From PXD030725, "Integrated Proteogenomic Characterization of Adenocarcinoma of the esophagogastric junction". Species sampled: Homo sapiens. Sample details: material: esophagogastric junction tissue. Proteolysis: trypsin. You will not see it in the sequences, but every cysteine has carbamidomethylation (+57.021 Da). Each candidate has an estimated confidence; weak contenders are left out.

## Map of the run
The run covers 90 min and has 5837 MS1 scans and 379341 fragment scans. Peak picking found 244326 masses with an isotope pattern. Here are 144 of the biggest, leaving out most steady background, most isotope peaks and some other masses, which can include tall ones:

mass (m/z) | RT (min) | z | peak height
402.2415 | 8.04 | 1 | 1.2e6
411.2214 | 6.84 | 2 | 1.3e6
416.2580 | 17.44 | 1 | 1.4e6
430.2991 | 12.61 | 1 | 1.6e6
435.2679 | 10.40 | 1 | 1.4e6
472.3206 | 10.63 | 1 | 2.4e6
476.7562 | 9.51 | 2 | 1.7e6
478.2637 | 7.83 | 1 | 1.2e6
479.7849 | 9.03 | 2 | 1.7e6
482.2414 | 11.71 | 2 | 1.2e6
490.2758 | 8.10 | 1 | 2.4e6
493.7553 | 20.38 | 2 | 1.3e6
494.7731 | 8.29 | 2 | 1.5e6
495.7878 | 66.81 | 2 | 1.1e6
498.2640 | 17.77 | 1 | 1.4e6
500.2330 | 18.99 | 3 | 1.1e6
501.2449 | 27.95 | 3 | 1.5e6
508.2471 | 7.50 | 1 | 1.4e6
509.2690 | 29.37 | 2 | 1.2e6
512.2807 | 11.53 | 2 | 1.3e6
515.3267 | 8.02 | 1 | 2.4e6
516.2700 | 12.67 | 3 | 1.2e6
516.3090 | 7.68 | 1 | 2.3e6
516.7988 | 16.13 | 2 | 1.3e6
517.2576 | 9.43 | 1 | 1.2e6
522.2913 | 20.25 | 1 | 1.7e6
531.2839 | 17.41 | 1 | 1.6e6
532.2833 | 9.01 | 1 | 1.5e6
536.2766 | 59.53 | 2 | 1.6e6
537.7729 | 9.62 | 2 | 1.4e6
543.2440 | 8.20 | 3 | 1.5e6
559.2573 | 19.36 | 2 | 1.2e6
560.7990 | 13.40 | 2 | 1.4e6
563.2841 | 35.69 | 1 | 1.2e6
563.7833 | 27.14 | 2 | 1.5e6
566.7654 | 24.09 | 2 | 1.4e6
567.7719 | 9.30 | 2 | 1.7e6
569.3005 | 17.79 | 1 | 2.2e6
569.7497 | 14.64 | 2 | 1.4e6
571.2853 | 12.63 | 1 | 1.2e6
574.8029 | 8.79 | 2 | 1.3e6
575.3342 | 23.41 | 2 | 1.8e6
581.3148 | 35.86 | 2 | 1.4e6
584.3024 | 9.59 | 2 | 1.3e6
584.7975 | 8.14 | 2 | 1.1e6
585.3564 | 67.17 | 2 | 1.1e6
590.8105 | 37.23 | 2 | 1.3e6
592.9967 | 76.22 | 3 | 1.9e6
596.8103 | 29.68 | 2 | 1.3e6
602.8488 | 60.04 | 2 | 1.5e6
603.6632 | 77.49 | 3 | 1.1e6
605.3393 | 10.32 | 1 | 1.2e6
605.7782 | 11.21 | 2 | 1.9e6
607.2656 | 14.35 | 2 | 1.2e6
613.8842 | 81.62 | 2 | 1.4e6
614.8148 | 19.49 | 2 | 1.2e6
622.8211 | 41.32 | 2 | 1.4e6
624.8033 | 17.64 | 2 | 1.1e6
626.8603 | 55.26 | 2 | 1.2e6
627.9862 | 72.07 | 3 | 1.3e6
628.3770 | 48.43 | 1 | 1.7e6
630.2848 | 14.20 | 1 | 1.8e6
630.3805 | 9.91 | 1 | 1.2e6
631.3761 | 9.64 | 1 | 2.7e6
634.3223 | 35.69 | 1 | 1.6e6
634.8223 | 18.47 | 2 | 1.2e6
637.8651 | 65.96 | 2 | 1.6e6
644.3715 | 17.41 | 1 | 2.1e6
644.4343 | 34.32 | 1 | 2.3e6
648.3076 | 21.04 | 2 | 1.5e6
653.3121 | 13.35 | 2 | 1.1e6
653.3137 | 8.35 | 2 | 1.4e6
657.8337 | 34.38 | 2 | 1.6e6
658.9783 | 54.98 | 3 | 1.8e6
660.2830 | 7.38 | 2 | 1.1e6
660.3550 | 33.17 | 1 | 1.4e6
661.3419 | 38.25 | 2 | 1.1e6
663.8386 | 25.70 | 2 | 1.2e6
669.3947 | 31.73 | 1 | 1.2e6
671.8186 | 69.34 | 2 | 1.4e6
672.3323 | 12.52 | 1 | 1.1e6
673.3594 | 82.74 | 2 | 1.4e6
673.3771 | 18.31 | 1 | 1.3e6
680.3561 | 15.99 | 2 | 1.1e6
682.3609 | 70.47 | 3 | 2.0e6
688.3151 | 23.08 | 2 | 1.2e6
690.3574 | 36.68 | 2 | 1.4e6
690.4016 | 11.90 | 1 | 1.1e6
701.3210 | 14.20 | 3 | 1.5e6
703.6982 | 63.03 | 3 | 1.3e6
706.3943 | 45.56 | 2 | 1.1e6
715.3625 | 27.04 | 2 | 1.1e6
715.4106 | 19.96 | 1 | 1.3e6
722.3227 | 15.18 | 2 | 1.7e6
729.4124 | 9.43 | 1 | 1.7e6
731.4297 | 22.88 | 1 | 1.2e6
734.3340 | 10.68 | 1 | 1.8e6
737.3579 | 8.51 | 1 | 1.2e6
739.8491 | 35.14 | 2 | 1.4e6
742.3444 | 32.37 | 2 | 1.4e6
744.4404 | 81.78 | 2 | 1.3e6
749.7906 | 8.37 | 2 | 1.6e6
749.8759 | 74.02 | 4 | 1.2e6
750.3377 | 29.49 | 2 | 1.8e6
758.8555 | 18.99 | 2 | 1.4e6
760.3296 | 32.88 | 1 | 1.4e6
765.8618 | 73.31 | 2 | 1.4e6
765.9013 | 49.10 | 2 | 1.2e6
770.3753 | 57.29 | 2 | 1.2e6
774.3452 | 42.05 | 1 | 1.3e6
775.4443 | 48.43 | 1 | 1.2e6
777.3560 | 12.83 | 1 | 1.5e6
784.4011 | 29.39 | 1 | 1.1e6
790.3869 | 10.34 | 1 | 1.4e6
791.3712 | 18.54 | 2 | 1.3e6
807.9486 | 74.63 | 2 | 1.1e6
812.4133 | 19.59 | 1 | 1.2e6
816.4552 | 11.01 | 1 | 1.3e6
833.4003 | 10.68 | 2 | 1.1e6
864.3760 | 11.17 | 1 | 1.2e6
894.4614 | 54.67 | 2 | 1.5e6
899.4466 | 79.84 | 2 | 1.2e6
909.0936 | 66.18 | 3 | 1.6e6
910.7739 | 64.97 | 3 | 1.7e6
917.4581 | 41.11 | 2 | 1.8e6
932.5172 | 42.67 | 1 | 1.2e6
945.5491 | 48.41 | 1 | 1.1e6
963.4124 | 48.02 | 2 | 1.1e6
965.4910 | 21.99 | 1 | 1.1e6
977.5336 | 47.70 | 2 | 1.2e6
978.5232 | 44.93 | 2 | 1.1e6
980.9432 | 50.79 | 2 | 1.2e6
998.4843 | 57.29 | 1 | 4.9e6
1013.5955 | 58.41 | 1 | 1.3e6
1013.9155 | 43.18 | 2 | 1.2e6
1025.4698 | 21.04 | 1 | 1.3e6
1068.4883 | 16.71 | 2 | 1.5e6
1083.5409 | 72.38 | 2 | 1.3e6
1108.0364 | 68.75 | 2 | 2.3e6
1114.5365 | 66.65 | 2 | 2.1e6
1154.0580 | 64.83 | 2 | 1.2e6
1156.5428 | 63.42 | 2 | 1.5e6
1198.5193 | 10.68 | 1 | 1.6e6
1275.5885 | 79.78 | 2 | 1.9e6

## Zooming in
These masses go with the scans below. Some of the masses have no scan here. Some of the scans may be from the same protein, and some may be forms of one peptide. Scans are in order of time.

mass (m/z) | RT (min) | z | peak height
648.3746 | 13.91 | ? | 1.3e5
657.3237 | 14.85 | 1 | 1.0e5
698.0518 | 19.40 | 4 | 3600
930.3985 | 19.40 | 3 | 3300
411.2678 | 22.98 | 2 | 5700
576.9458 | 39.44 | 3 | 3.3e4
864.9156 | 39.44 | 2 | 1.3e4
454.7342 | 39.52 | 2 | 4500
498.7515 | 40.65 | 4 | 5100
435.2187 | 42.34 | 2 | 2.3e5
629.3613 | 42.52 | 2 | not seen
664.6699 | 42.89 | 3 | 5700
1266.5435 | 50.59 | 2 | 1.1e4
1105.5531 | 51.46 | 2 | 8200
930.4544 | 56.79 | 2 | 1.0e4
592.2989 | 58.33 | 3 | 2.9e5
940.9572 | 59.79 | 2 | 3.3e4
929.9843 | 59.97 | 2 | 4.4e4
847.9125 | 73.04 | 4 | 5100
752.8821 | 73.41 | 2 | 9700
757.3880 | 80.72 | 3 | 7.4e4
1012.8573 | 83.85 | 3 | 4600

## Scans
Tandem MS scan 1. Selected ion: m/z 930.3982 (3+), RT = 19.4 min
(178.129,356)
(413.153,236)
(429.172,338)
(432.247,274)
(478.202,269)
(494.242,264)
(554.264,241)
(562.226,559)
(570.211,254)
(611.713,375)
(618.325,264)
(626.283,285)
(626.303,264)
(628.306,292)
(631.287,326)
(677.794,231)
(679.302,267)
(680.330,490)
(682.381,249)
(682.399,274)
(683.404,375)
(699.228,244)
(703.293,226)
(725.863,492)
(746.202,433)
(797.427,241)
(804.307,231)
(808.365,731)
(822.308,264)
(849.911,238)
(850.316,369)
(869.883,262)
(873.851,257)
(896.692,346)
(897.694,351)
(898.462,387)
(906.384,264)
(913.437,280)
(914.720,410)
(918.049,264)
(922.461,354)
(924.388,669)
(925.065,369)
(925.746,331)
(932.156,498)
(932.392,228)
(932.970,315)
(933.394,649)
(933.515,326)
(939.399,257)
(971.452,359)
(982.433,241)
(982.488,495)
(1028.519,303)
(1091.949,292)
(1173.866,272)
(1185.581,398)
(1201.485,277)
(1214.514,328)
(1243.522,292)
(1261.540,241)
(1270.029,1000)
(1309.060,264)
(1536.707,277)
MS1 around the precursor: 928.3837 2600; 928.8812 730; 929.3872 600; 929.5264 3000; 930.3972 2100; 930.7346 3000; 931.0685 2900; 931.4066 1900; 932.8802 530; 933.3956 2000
Fragment assignments:
- 682.399: y6
- 797.427: y7
- 1185.581: y11
- 680.330: y13++
- 1270.029: y24++
- 494.242: b4
- 808.365: b7
- 939.399: b8
- 628.306: y12-NH3++
- 562.226: b10-H2O++
- 822.308: b16-H2O++
- 429.172: internal NENA
Best hit: LHNENAEMDSDSSSSGTETDLHGSLR
Est. probability: 90%
Not ruled out: none found
Source protein: Ubiquitin-conjugating enzyme E2 Z (UBE2Z, Q9H832)

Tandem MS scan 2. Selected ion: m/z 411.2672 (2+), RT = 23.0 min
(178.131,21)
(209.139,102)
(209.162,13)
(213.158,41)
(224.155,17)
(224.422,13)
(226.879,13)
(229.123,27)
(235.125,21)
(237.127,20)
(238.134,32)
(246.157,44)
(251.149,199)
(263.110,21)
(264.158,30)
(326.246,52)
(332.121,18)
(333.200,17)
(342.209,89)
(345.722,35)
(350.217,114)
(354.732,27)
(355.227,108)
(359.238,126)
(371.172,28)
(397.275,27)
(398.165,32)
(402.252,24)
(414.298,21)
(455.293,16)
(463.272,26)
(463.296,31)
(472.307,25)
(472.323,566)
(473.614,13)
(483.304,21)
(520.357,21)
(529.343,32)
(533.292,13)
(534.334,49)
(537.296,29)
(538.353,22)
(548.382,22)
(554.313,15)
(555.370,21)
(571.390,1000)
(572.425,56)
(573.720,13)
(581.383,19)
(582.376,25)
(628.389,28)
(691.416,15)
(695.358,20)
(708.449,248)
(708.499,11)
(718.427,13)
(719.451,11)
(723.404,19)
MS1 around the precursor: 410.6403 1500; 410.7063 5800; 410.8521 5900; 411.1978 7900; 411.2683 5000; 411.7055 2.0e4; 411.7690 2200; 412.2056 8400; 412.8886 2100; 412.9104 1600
Fragment assignments:
- 246.157: y2
- 359.238: y3
- 472.323: y4
- 571.390: y5
- 708.449: y6
- 354.732: y6++
- 251.149: b2
- 350.217: b3
- 463.296: b4
- 342.209: y3-NH3
- 455.293: y4-NH3
- 691.416: y6-NH3
- 213.158: internal VI
Best hit: IHVILAR
Est. probability: 99%
Not ruled out: none found
Source protein: Phosphatidylcholine transfer protein (PCTP, Q9UKL6)

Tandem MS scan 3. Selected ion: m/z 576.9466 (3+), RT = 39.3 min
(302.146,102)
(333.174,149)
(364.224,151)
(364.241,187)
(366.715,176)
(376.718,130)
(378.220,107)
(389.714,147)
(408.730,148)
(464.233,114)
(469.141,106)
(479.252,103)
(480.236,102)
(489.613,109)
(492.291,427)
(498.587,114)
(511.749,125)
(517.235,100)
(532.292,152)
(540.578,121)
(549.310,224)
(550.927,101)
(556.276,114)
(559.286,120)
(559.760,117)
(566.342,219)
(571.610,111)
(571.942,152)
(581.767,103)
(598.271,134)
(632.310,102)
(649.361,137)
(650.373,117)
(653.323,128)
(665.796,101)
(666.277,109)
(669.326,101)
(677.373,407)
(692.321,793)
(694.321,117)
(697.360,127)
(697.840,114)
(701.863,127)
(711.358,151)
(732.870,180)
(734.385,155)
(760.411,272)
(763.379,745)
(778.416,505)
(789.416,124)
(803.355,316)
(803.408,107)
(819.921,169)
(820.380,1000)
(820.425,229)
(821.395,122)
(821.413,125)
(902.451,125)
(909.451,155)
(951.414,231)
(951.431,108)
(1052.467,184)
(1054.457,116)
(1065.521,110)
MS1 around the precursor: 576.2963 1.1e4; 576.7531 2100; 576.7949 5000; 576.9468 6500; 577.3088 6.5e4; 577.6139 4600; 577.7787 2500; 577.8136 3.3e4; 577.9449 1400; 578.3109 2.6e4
Fragment assignments:
- 333.174: y3
- 480.236: y4
- 692.321: y6
- 820.380: y7
- 951.431: y8
- 1052.467: y9
- 364.241: b3
- 492.291: b4
- 549.310: b5
- 677.373: b6
- 778.416: b7
- 389.714: b7++
- 909.451: b8
- 559.286: y5-H2O
- 803.355: y7-NH3
- 581.767: y10-H2O++
- 532.292: b5-NH3
- 760.411: b7-H2O
- 302.146: internal PFG
Best hit: LHLQGQTMQDPFGEK
Est. probability: 99%
Not ruled out: none found
Source protein: Ubiquitin-conjugating enzyme E2 Z (UBE2Z, Q9H832)

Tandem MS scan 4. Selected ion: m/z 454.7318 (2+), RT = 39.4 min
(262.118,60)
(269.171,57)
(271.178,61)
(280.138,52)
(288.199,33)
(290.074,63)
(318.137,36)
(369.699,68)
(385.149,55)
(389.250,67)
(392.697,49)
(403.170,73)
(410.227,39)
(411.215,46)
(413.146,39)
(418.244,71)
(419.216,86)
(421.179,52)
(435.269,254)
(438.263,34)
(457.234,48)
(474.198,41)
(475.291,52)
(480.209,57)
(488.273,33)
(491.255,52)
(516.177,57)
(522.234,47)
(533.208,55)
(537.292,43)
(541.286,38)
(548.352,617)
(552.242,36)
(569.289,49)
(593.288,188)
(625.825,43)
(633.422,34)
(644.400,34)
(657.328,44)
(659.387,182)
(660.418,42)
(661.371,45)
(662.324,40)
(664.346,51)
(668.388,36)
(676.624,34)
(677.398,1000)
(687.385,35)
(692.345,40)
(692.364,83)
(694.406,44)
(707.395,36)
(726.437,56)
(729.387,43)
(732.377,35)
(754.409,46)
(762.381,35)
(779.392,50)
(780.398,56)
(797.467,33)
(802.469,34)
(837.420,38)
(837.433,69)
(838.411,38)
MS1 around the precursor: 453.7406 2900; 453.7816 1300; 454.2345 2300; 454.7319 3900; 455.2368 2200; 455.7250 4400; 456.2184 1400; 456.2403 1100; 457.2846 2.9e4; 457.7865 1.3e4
Fragment assignments:
- 288.199: y2
- 435.269: y3
- 548.352: y4
- 677.398: y5
- 837.433: y6
- 419.216: y6++
- 474.198: b4
- 271.178: y2-NH3
- 418.244: y3-NH3
- 659.387: y5-H2O
Best hit: ACELFLR
Est. probability: 99%
Not ruled out: none found
Source protein: Exocyst complex component 8 (EXOC8, Q8IYI6)

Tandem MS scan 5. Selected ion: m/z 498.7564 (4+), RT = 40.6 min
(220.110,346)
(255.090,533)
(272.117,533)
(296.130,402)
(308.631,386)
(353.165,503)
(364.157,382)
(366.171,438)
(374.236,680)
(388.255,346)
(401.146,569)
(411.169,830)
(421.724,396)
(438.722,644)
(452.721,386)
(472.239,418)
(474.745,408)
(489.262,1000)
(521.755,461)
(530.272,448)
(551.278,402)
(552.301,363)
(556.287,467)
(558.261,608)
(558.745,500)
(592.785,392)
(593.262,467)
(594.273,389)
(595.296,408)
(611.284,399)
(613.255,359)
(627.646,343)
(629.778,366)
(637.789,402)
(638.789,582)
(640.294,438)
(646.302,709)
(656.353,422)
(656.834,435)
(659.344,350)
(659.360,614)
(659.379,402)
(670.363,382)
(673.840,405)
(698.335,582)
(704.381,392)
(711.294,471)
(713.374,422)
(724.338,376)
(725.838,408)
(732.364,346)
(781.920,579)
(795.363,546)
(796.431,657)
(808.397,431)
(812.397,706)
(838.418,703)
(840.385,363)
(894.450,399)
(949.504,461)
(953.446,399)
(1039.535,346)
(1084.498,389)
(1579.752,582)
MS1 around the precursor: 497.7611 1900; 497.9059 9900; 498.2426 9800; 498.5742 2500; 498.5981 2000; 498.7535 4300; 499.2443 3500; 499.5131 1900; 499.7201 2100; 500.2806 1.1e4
Fragment assignments:
- 374.236: y4
- 489.262: y5
- 659.379: y7
- 796.431: y8
- 1039.535: y11
- 656.834: y13++
- 713.374: y14++
- 781.920: y15++
- 840.385: b7
- 838.418: b16++
- 472.239: y5-NH3
- 704.381: y14-H2O++
Best hit: INMAHLCIVGSHAVN[Deamidated]GVAK
Est. probability: 95%
Not ruled out: none found
Source protein: Glycogen phosphorylase, liver form (PYGL, P06737)

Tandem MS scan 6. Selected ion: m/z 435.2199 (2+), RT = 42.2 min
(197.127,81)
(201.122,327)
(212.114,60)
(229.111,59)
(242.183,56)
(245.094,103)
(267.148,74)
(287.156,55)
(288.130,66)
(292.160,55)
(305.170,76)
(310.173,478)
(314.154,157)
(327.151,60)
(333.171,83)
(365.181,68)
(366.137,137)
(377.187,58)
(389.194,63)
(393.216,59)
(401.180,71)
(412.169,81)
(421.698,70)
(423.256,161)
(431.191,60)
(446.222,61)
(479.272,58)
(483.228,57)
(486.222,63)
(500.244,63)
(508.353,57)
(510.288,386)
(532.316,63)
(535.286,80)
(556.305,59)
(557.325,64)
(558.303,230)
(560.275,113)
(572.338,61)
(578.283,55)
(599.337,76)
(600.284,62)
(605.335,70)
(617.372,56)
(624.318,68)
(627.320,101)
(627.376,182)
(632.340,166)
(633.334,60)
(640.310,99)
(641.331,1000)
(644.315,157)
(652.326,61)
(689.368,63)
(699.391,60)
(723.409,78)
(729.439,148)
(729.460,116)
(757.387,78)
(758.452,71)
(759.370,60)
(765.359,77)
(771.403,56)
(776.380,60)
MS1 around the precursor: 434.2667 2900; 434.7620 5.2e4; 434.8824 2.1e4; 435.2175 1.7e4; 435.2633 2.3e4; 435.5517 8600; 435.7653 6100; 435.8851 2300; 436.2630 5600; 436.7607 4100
Fragment assignments:
- 310.173: y2
- 423.256: y3
- 510.288: y4
- 641.331: y5
- 560.275: b5
- 292.160: y2-H2O
- 201.122: a2
Best hit: DIMSIYK
Est. probability: 65%
Not ruled out: none found
Source protein: Ubiquitin-conjugating enzyme E2 Z (UBE2Z, Q9H832), if the peptide is right

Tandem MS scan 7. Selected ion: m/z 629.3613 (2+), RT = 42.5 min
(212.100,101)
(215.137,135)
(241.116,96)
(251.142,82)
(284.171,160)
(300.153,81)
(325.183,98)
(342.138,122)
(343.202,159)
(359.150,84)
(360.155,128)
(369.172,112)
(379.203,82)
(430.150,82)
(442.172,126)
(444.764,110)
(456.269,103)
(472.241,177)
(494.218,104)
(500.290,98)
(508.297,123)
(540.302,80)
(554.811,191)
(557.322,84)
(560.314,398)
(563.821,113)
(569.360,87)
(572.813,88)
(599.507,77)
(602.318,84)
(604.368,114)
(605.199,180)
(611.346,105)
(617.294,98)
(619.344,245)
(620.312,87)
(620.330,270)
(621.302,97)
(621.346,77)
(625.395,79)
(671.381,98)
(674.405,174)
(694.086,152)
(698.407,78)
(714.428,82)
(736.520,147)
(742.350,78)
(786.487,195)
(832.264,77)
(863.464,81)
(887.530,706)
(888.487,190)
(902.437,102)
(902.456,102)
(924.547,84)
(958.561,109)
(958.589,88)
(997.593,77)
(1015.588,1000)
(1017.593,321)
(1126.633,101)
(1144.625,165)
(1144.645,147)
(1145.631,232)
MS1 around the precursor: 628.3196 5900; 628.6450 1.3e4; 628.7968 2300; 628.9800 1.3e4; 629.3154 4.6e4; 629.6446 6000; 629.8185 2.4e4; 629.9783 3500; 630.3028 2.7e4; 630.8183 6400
Fragment assignments:
- 284.171: y2
- 560.314: y4
- 786.487: y6
- 887.530: y7
- 958.561: y8
- 1015.588: y9
- 508.297: y9++
- 1144.645: y10
- 572.813: y10++
- 300.153: b3
- 472.241: b5
- 698.407: b7
- 997.593: y9-H2O
- 1126.633: y10-H2O
- 563.821: y10-H2O++
- 215.137: a2
Best hit: IEGATLLYIHK
Est. probability: 99%
Not ruled out: none found
Source protein: Exocyst complex component 8 (EXOC8, Q8IYI6)

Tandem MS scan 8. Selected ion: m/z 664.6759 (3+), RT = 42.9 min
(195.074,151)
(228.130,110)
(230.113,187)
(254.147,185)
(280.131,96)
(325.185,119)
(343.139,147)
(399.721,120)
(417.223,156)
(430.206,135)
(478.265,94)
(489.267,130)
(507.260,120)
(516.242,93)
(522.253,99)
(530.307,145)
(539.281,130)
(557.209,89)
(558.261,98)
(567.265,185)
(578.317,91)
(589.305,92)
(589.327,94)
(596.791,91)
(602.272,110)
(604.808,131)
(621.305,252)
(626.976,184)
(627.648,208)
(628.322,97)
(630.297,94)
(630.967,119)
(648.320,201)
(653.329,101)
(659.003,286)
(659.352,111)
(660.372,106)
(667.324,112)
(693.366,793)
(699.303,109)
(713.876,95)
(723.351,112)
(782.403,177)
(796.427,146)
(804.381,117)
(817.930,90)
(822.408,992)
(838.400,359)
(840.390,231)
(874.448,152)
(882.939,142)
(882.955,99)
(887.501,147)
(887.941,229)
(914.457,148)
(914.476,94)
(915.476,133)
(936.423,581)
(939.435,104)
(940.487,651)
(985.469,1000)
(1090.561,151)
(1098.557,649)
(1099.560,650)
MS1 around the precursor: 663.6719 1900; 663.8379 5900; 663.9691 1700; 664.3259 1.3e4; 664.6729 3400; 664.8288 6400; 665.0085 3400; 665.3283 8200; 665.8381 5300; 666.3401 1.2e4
The same neutral mass as scan 5, at another charge, but 2 min later. Recurring here: that scan's b7, b16++, y5 and y8.
Fragment assignments:
- 489.267: y5
- 796.427: y8
- 940.487: y10
- 882.955: y17++
- 626.976: y18+++
- 228.130: b2
- 430.206: b4
- 567.265: b5
- 840.390: b7
- 667.324: b12++
- 838.400: b16++
- 887.941: b17++
- 648.320: y13-NH3++
- 874.448: y17-NH3++
- 936.423: b8-NH3
- 914.457: b18-H2O++
- 659.003: precursor-NH3+++
Best hit: INMAHLCIVGSHAVN[Deamidated]GVAK
Est. probability: 75%
Not ruled out: none found
Source protein: Glycogen phosphorylase, liver form (PYGL, P06737), if the peptide is right

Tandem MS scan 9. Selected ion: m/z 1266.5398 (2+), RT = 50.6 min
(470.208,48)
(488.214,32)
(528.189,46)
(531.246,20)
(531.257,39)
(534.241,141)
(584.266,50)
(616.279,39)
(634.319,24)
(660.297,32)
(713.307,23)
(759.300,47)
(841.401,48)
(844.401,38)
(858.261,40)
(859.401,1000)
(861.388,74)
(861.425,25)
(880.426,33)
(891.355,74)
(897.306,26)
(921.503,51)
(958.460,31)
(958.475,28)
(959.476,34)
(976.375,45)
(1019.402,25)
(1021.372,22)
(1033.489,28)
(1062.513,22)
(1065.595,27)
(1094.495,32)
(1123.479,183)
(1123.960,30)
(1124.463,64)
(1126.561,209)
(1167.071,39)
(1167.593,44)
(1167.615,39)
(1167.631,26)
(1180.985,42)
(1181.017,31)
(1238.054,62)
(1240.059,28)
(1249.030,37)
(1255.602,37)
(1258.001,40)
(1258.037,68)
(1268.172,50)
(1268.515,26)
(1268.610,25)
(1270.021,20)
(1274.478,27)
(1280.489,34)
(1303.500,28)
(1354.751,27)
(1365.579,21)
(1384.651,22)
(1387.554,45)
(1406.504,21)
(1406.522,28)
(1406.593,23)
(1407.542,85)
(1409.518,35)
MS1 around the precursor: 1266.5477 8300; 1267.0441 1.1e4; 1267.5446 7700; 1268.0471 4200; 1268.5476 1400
Fragment assignments:
- 534.241: y4
- 859.401: y7
- 958.475: y8
- 1126.561: y10
- 1255.602: y11
- 1384.651: y12
- 1123.479: y19++
- 531.257: b5
- 660.297: b6
- 1019.402: b9
- 1406.522: b12
- 616.279: y5-NH3
- 841.401: y7-H2O
- 1258.037: precursor-NH3++
- 488.214: internal NPFE
- 959.476: y8 isotope
Best hit: ATNPFEDDEEEEPAVPEVEEEK
Est. probability: 90%
Not ruled out: none found
Source protein: Exocyst complex component 8 (EXOC8, Q8IYI6)

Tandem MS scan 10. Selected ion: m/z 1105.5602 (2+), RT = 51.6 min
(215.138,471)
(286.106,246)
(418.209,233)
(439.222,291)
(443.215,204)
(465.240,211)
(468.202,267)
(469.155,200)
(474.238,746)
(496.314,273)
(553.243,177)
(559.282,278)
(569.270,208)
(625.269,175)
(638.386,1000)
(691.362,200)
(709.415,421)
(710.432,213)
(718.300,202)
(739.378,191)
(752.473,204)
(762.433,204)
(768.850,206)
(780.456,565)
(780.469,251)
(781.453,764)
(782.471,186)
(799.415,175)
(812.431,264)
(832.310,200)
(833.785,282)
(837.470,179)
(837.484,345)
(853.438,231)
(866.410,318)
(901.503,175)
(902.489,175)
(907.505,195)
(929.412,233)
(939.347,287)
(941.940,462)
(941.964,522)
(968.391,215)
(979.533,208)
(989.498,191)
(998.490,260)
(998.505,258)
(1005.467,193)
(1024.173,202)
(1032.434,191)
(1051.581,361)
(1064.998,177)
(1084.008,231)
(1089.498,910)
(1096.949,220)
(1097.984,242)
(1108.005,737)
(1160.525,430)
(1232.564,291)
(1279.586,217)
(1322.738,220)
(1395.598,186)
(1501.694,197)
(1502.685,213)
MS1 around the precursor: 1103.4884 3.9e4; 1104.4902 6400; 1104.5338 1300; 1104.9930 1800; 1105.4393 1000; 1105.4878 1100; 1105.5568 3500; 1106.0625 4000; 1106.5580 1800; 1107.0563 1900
Fragment assignments:
- 474.238: y6
- 1089.498: y13
- 1160.525: y14
- 1501.694: y19
- 941.964: y24++
- 998.490: y25++
- 215.138: b2
- 496.314: b5
- 638.386: b7
- 709.415: b8
- 780.456: b9
- 837.484: b10
- 989.498: y25-H2O++
- 1502.685: y19 isotope
Best hit: TLLPAAAAAGAAAASGGEEGVGGAGGR
Est. probability: 90%
Not ruled out: none found
Source protein: Exocyst complex component 8 (EXOC8, Q8IYI6)

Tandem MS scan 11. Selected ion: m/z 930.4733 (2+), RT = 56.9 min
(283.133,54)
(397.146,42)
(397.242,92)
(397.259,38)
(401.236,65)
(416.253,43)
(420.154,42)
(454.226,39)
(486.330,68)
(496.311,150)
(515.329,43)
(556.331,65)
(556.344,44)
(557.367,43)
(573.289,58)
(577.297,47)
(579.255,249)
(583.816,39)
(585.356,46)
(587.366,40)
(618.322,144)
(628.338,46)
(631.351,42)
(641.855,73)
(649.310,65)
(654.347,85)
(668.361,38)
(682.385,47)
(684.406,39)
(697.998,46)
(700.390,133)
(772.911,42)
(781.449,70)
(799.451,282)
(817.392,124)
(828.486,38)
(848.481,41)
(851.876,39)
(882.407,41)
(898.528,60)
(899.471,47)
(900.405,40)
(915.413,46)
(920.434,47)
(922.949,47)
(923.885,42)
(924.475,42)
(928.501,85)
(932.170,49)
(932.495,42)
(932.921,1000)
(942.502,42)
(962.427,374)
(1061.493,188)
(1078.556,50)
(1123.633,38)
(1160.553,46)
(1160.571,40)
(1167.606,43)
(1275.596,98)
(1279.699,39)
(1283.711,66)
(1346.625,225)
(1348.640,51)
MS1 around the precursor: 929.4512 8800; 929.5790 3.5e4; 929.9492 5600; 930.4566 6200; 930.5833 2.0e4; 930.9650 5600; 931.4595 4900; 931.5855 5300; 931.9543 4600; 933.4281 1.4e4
Fragment assignments:
- 618.322: y6
- 962.427: y9
- 1061.493: y10
- 1160.553: y11
- 1275.596: y12
- 1346.625: y13
- 817.392: y16++
- 585.356: b6
- 700.390: b7
- 799.451: b8
- 898.528: b9
- 397.242: b4-H2O
- 496.311: b5-H2O
- 682.385: b7-H2O
- 781.449: b8-H2O
- 557.367: a6
Best hit: LITSVADVVNN[Deamidated]DPMVGSK
Est. probability: 55%
Not ruled out: LITSVADVVN[Deamidated]NDPMVGSK - 35%
Same sequence; the site is what is uncertain.
Source protein: Glycogen phosphorylase, liver form (PYGL, P06737)

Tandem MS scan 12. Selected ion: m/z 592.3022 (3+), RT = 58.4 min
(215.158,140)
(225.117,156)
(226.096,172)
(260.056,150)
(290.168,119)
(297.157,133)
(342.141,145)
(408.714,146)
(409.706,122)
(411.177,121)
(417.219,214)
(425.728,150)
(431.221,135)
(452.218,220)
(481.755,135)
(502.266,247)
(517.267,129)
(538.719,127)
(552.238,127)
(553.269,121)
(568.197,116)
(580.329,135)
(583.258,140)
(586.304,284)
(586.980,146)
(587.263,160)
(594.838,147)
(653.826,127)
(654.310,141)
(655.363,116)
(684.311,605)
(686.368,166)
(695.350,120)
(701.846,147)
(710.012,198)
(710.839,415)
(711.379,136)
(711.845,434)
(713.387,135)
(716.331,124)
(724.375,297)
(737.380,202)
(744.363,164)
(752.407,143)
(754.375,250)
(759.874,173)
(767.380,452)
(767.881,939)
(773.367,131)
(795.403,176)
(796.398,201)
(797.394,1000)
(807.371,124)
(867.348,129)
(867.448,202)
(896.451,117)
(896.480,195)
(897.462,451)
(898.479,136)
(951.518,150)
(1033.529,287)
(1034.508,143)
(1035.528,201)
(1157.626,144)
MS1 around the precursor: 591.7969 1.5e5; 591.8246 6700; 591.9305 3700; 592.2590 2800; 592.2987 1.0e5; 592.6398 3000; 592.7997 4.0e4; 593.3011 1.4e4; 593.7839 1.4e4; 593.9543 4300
Fragment assignments:
- 452.218: y3
- 583.258: y4
- 684.311: y5
- 797.394: y6
- 896.480: y7
- 1033.529: y8
- 517.267: y8++
- 653.826: y10++
- 710.839: y11++
- 767.380: y12++
- 701.846: y11-H2O++
- 724.375: b6-H2O
- 431.221: b7-H2O++
- 586.304: precursor-H2O+++
- 411.177: internal CLH
Best hit: QLLNCLHVITMYNR
Est. probability: 99%
Not ruled out: none found
Source protein: Glycogen phosphorylase, liver form (PYGL, P06737)

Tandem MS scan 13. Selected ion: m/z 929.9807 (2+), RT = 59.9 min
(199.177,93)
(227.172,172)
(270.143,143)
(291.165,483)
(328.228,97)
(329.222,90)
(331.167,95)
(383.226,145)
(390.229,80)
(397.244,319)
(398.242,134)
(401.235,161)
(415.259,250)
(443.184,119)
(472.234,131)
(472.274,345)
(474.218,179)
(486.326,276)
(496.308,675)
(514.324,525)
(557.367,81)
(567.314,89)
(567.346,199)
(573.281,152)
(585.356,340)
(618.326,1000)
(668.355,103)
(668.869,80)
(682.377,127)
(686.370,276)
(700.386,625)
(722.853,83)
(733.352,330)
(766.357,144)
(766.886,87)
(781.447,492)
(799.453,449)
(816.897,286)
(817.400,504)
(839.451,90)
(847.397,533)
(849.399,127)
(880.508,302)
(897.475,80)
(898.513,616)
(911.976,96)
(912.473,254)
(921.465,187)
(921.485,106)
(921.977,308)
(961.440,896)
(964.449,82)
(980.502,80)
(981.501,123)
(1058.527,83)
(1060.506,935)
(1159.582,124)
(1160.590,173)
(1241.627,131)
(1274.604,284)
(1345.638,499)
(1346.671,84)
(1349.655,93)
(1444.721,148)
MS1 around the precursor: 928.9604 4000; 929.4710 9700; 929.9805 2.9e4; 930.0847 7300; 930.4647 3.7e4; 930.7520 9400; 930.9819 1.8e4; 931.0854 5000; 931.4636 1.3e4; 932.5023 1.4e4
Fragment assignments:
- 291.165: y3
- 390.229: y4
- 618.326: y6
- 733.352: y7
- 847.397: y8
- 961.440: y9
- 1060.506: y10
- 1159.582: y11
- 1274.604: y12
- 1345.638: y13
- 1444.721: y14
- 722.853: y14++
- 816.897: y16++
- 227.172: b2
- 328.228: b3
- 415.259: b4
- 514.324: b5
- 585.356: b6
- 700.386: b7
- 799.453: b8
- 898.513: b9
- 1241.627: b12
- 397.244: b4-H2O
- 496.308: b5-H2O
- 567.346: b6-H2O
- 682.377: b7-H2O
- 781.447: b8-H2O
- 880.508: b9-H2O
- 199.177: a2
- 486.326: a5
- 557.367: a6
- 921.465: precursor-NH3++
- 401.235: internal ITSV
- 443.184: internal VNND
- 817.400: y16++ isotope
- 1160.590: y11 isotope
Best hit: LITSVADVVNNDPMVGSK
Est. probability: 99%
Not ruled out: none found
Source protein: Glycogen phosphorylase, liver form (PYGL, P06737)

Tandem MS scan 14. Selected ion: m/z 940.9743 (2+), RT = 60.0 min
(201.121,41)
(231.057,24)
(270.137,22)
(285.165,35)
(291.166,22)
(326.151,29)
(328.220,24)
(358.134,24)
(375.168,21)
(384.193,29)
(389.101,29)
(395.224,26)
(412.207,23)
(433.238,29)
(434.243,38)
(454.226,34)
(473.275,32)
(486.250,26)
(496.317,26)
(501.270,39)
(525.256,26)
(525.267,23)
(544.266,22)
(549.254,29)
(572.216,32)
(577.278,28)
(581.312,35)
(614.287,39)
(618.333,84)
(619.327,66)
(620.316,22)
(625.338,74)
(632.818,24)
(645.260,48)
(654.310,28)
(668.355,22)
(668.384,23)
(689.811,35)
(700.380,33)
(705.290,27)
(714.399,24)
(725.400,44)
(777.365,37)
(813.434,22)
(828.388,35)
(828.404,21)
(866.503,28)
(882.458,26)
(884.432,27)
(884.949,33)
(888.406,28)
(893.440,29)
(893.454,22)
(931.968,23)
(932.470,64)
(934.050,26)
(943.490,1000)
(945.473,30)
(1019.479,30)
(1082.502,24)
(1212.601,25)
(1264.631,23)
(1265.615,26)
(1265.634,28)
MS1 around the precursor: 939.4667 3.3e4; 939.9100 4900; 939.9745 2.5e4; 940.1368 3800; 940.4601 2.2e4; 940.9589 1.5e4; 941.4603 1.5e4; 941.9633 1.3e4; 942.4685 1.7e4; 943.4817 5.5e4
Fragment assignments:
- 291.166: y3
- 618.333: y6
- 1082.502: y10
- 777.365: y15++
- 884.432: y17++
- 328.220: b3
- 700.380: b7
- 496.317: b5-H2O
- 931.968: precursor-H2O++
- 932.470: precursor-NH3++
Best hit: LITSVADVVNNDPMVGSK plus a sodium ion in place of a proton (+21.982 Da), site not determined
Est. probability: 30%
Not ruled out: none found
Source protein: Glycogen phosphorylase, liver form (PYGL, P06737), if the peptide is right

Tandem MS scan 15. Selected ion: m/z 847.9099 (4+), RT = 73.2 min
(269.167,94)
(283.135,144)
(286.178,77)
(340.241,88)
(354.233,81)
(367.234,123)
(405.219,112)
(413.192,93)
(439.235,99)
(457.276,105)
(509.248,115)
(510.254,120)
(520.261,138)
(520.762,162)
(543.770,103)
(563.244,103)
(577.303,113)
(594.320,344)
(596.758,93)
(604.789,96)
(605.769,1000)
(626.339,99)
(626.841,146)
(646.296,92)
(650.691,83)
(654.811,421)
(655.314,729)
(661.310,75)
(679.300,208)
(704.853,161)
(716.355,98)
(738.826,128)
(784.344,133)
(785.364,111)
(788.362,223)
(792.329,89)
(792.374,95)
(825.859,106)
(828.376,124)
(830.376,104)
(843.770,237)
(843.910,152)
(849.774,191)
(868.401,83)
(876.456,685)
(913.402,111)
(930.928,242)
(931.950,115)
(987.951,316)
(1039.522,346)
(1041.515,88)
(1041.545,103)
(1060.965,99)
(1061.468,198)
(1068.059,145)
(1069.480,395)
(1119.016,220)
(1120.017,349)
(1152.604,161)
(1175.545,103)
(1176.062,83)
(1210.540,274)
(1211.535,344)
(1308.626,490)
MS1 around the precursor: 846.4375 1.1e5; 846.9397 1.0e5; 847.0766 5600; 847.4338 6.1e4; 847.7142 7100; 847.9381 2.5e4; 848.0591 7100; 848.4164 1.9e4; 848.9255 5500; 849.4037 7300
Fragment assignments:
- 738.826: y12++
- 788.362: y13++
- 930.928: y16++
- 987.951: y17++
- 1069.480: y18++
- 1119.016: y19++
- 594.320: b5
- 876.456: b8
- 1039.522: b9
- 520.261: b9++
- 1152.604: b10
- 626.339: b11++
- 1060.965: y18-NH3++
- 520.762: b9++ isotope
- 626.841: b11++ isotope
- 1061.468: y18-NH3++ isotope
Best hit: HLLETPGQYLVYNGDLVEYDADHMAQLQR
Est. probability: 90%
Not ruled out: none found
Source protein: Exocyst complex component 8 (EXOC8, Q8IYI6)

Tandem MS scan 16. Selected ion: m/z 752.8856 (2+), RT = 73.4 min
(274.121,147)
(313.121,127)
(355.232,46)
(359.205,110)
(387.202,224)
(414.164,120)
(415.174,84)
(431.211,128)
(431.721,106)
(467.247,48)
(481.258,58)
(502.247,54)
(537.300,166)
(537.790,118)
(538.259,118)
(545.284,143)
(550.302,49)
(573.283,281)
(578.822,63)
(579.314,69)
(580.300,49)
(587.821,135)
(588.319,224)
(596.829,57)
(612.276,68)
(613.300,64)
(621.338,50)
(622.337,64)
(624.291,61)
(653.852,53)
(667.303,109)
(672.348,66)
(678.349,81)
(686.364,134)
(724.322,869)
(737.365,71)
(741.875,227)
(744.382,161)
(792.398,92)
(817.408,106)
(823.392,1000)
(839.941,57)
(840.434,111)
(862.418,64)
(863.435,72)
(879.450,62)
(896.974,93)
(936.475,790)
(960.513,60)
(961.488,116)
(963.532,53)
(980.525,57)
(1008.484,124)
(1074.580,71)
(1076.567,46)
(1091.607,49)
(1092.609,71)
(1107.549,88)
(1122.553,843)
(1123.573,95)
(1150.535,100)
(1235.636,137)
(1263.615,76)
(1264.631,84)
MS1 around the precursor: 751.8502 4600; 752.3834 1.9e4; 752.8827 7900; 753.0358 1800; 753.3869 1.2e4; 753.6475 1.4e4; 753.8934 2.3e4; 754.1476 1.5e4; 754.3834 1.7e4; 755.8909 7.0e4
Fragment assignments:
- 313.121: y2
- 414.164: y3
- 1150.535: y9
- 1263.615: y10
- 355.232: b3
- 879.450: b7
- 1091.607: b9
- 596.829: b10++
- 612.276: b5-NH3
- 862.418: b7-NH3
- 431.721: b7-NH3++
- 960.513: b8-H2O
- 961.488: b8-NH3
- 481.258: b8-NH3++
- 1074.580: b9-NH3
- 537.300: b9-H2O++
- 537.790: b9-NH3++
- 587.821: b10-H2O++
- 588.319: b10-NH3++
- 744.382: precursor-NH3++
Best hit: QLLNCLHVITMY
Est. probability: 70%
Not ruled out: none found
Source protein: Glycogen phosphorylase, liver form (PYGL, P06737), if the peptide is right

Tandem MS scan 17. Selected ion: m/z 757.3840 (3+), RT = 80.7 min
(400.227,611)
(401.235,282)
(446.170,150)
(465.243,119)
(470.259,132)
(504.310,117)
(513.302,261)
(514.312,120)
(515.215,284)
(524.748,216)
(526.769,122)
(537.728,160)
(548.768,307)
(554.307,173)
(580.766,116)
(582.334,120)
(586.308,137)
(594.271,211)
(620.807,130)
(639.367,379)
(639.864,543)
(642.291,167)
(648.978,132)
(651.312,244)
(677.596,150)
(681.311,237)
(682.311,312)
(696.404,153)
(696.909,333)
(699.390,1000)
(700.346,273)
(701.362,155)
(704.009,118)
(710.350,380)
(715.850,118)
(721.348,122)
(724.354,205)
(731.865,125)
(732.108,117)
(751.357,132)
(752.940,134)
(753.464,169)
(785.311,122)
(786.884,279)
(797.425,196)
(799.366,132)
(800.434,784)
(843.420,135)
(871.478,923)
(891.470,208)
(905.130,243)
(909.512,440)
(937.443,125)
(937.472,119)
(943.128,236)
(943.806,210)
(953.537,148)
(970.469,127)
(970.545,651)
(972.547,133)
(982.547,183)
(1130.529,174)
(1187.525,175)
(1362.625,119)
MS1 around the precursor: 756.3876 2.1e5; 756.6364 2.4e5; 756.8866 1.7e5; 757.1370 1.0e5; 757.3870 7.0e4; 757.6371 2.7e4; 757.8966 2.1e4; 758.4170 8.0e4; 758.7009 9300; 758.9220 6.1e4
Fragment assignments:
- 400.227: y3
- 699.390: y5
- 800.434: y6
- 871.478: y7
- 970.545: y8
- 554.307: b5
- 537.728: b9++
- 1187.525: b10
- 594.271: b10++
- 700.346: b12++
- 642.291: b11-NH3++
Best hit: VHGFLMNDCLLVATWLPQR
Est. probability: 90%
Not ruled out: none found
Source protein: Exocyst complex component 8 (EXOC8, Q8IYI6)

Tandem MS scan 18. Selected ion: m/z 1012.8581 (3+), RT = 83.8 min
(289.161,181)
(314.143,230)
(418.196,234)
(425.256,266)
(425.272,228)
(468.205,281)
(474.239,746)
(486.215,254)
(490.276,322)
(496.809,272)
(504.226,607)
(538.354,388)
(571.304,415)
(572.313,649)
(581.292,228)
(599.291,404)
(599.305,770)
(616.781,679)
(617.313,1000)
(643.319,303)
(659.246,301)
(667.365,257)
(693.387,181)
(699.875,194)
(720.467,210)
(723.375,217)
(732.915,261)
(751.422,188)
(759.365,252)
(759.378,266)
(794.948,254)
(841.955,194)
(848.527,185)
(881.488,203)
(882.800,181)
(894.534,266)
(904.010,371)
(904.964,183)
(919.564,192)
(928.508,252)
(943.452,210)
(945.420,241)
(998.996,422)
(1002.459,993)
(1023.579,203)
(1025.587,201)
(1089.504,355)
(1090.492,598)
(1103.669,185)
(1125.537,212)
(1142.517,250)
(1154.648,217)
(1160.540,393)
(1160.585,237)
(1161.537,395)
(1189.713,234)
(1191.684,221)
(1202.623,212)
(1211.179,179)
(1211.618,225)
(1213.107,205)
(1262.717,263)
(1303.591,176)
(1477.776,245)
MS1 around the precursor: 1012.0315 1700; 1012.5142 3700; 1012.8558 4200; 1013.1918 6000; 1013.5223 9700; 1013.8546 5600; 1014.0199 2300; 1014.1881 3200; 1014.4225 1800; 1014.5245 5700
Compared with scan 10, the neutral mass is about 826.45 Da heavier. Shared peaks include scan 10's y6, y13 and y14.
Fragment assignments:
- 289.161: y3
- 474.239: y6
- 759.378: y9
- 945.420: y11
- 1002.459: y12
- 1089.504: y13
- 1160.540: y14
- 504.226: b5
- 617.313: b6
- 928.508: b9
- 1154.648: b11
- 1142.517: y14-H2O
- 486.215: b5-H2O
- 599.305: b6-H2O
- 1023.579: b10-H2O
- 425.272: internal IPLT
- 1161.537: y14 isotope
Best hit: SSLESIPLTLLPAAAAAGAAAASGGEEGVGGAGGR
Est. probability: 90%
Not ruled out: none found
Source protein: Exocyst complex component 8 (EXOC8, Q8IYI6)

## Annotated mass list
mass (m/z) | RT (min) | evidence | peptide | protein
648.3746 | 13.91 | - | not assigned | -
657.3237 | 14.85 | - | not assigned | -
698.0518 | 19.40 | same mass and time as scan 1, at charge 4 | LHNENAEMDSDSSSSGTETDLHGSLR | UBE2Z
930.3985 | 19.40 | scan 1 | LHNENAEMDSDSSSSGTETDLHGSLR | UBE2Z
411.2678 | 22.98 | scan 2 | IHVILAR | PCTP
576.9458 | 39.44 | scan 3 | LHLQGQTMQDPFGEK | UBE2Z
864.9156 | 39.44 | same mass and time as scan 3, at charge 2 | LHLQGQTMQDPFGEK | UBE2Z
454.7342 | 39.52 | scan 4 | ACELFLR | EXOC8
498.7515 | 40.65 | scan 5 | INMAHLCIVGSHAVN[Deamidated]GVAK | PYGL
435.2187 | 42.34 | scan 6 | DIMSIYK (uncertain) | UBE2Z, if the peptide is right
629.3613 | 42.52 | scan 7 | IEGATLLYIHK | EXOC8
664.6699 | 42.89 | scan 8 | INMAHLCIVGSHAVN[Deamidated]GVAK (uncertain) | PYGL, if the peptide is right
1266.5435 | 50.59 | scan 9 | ATNPFEDDEEEEPAVPEVEEEK | EXOC8
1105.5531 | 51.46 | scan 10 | TLLPAAAAAGAAAASGGEEGVGGAGGR | EXOC8
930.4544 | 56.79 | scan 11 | LITSVADVVNN[Deamidated]DPMVGSK (site uncertain) | PYGL
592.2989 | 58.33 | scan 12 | QLLNCLHVITMYNR | PYGL
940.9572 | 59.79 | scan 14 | LITSVADVVNNDPMVGSK with a sodium ion in place of a proton (+21.982 Da); the site is not settled (only a guess) | PYGL, if the peptide is right
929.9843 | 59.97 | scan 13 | LITSVADVVNNDPMVGSK | PYGL
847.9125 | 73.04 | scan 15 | HLLETPGQYLVYNGDLVEYDADHMAQLQR | EXOC8
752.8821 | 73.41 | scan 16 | QLLNCLHVITMY (uncertain) | PYGL, if the peptide is right
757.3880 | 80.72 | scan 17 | VHGFLMNDCLLVATWLPQR | EXOC8
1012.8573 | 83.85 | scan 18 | SSLESIPLTLLPAAAAAGAAAASGGEEGVGGAGGR | EXOC8

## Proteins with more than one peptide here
- Scans 1 and 3: 2 peptides of Ubiquitin-conjugating enzyme E2 Z (UBE2Z, Q9H832). These scans cover residues 290-304 and 328-353 of its 354 residues. Scan 6 may belong here too.
- Scans 4, 7, 9, 10, 15, 17 and 18: 7 peptides of Exocyst complex component 8 (EXOC8, Q8IYI6). These scans cover residues 96-130, 174-221, 308-329, 427-433 and 448-458 of its 725 residues.
- Scans 5, 11, 12 and 13: 3 peptides of Glycogen phosphorylase, liver form (PYGL, P06737). These scans cover residues 440-458, 577-590 and 623-640 of its 847 residues. Scans 8, 14 and 16 may belong here too.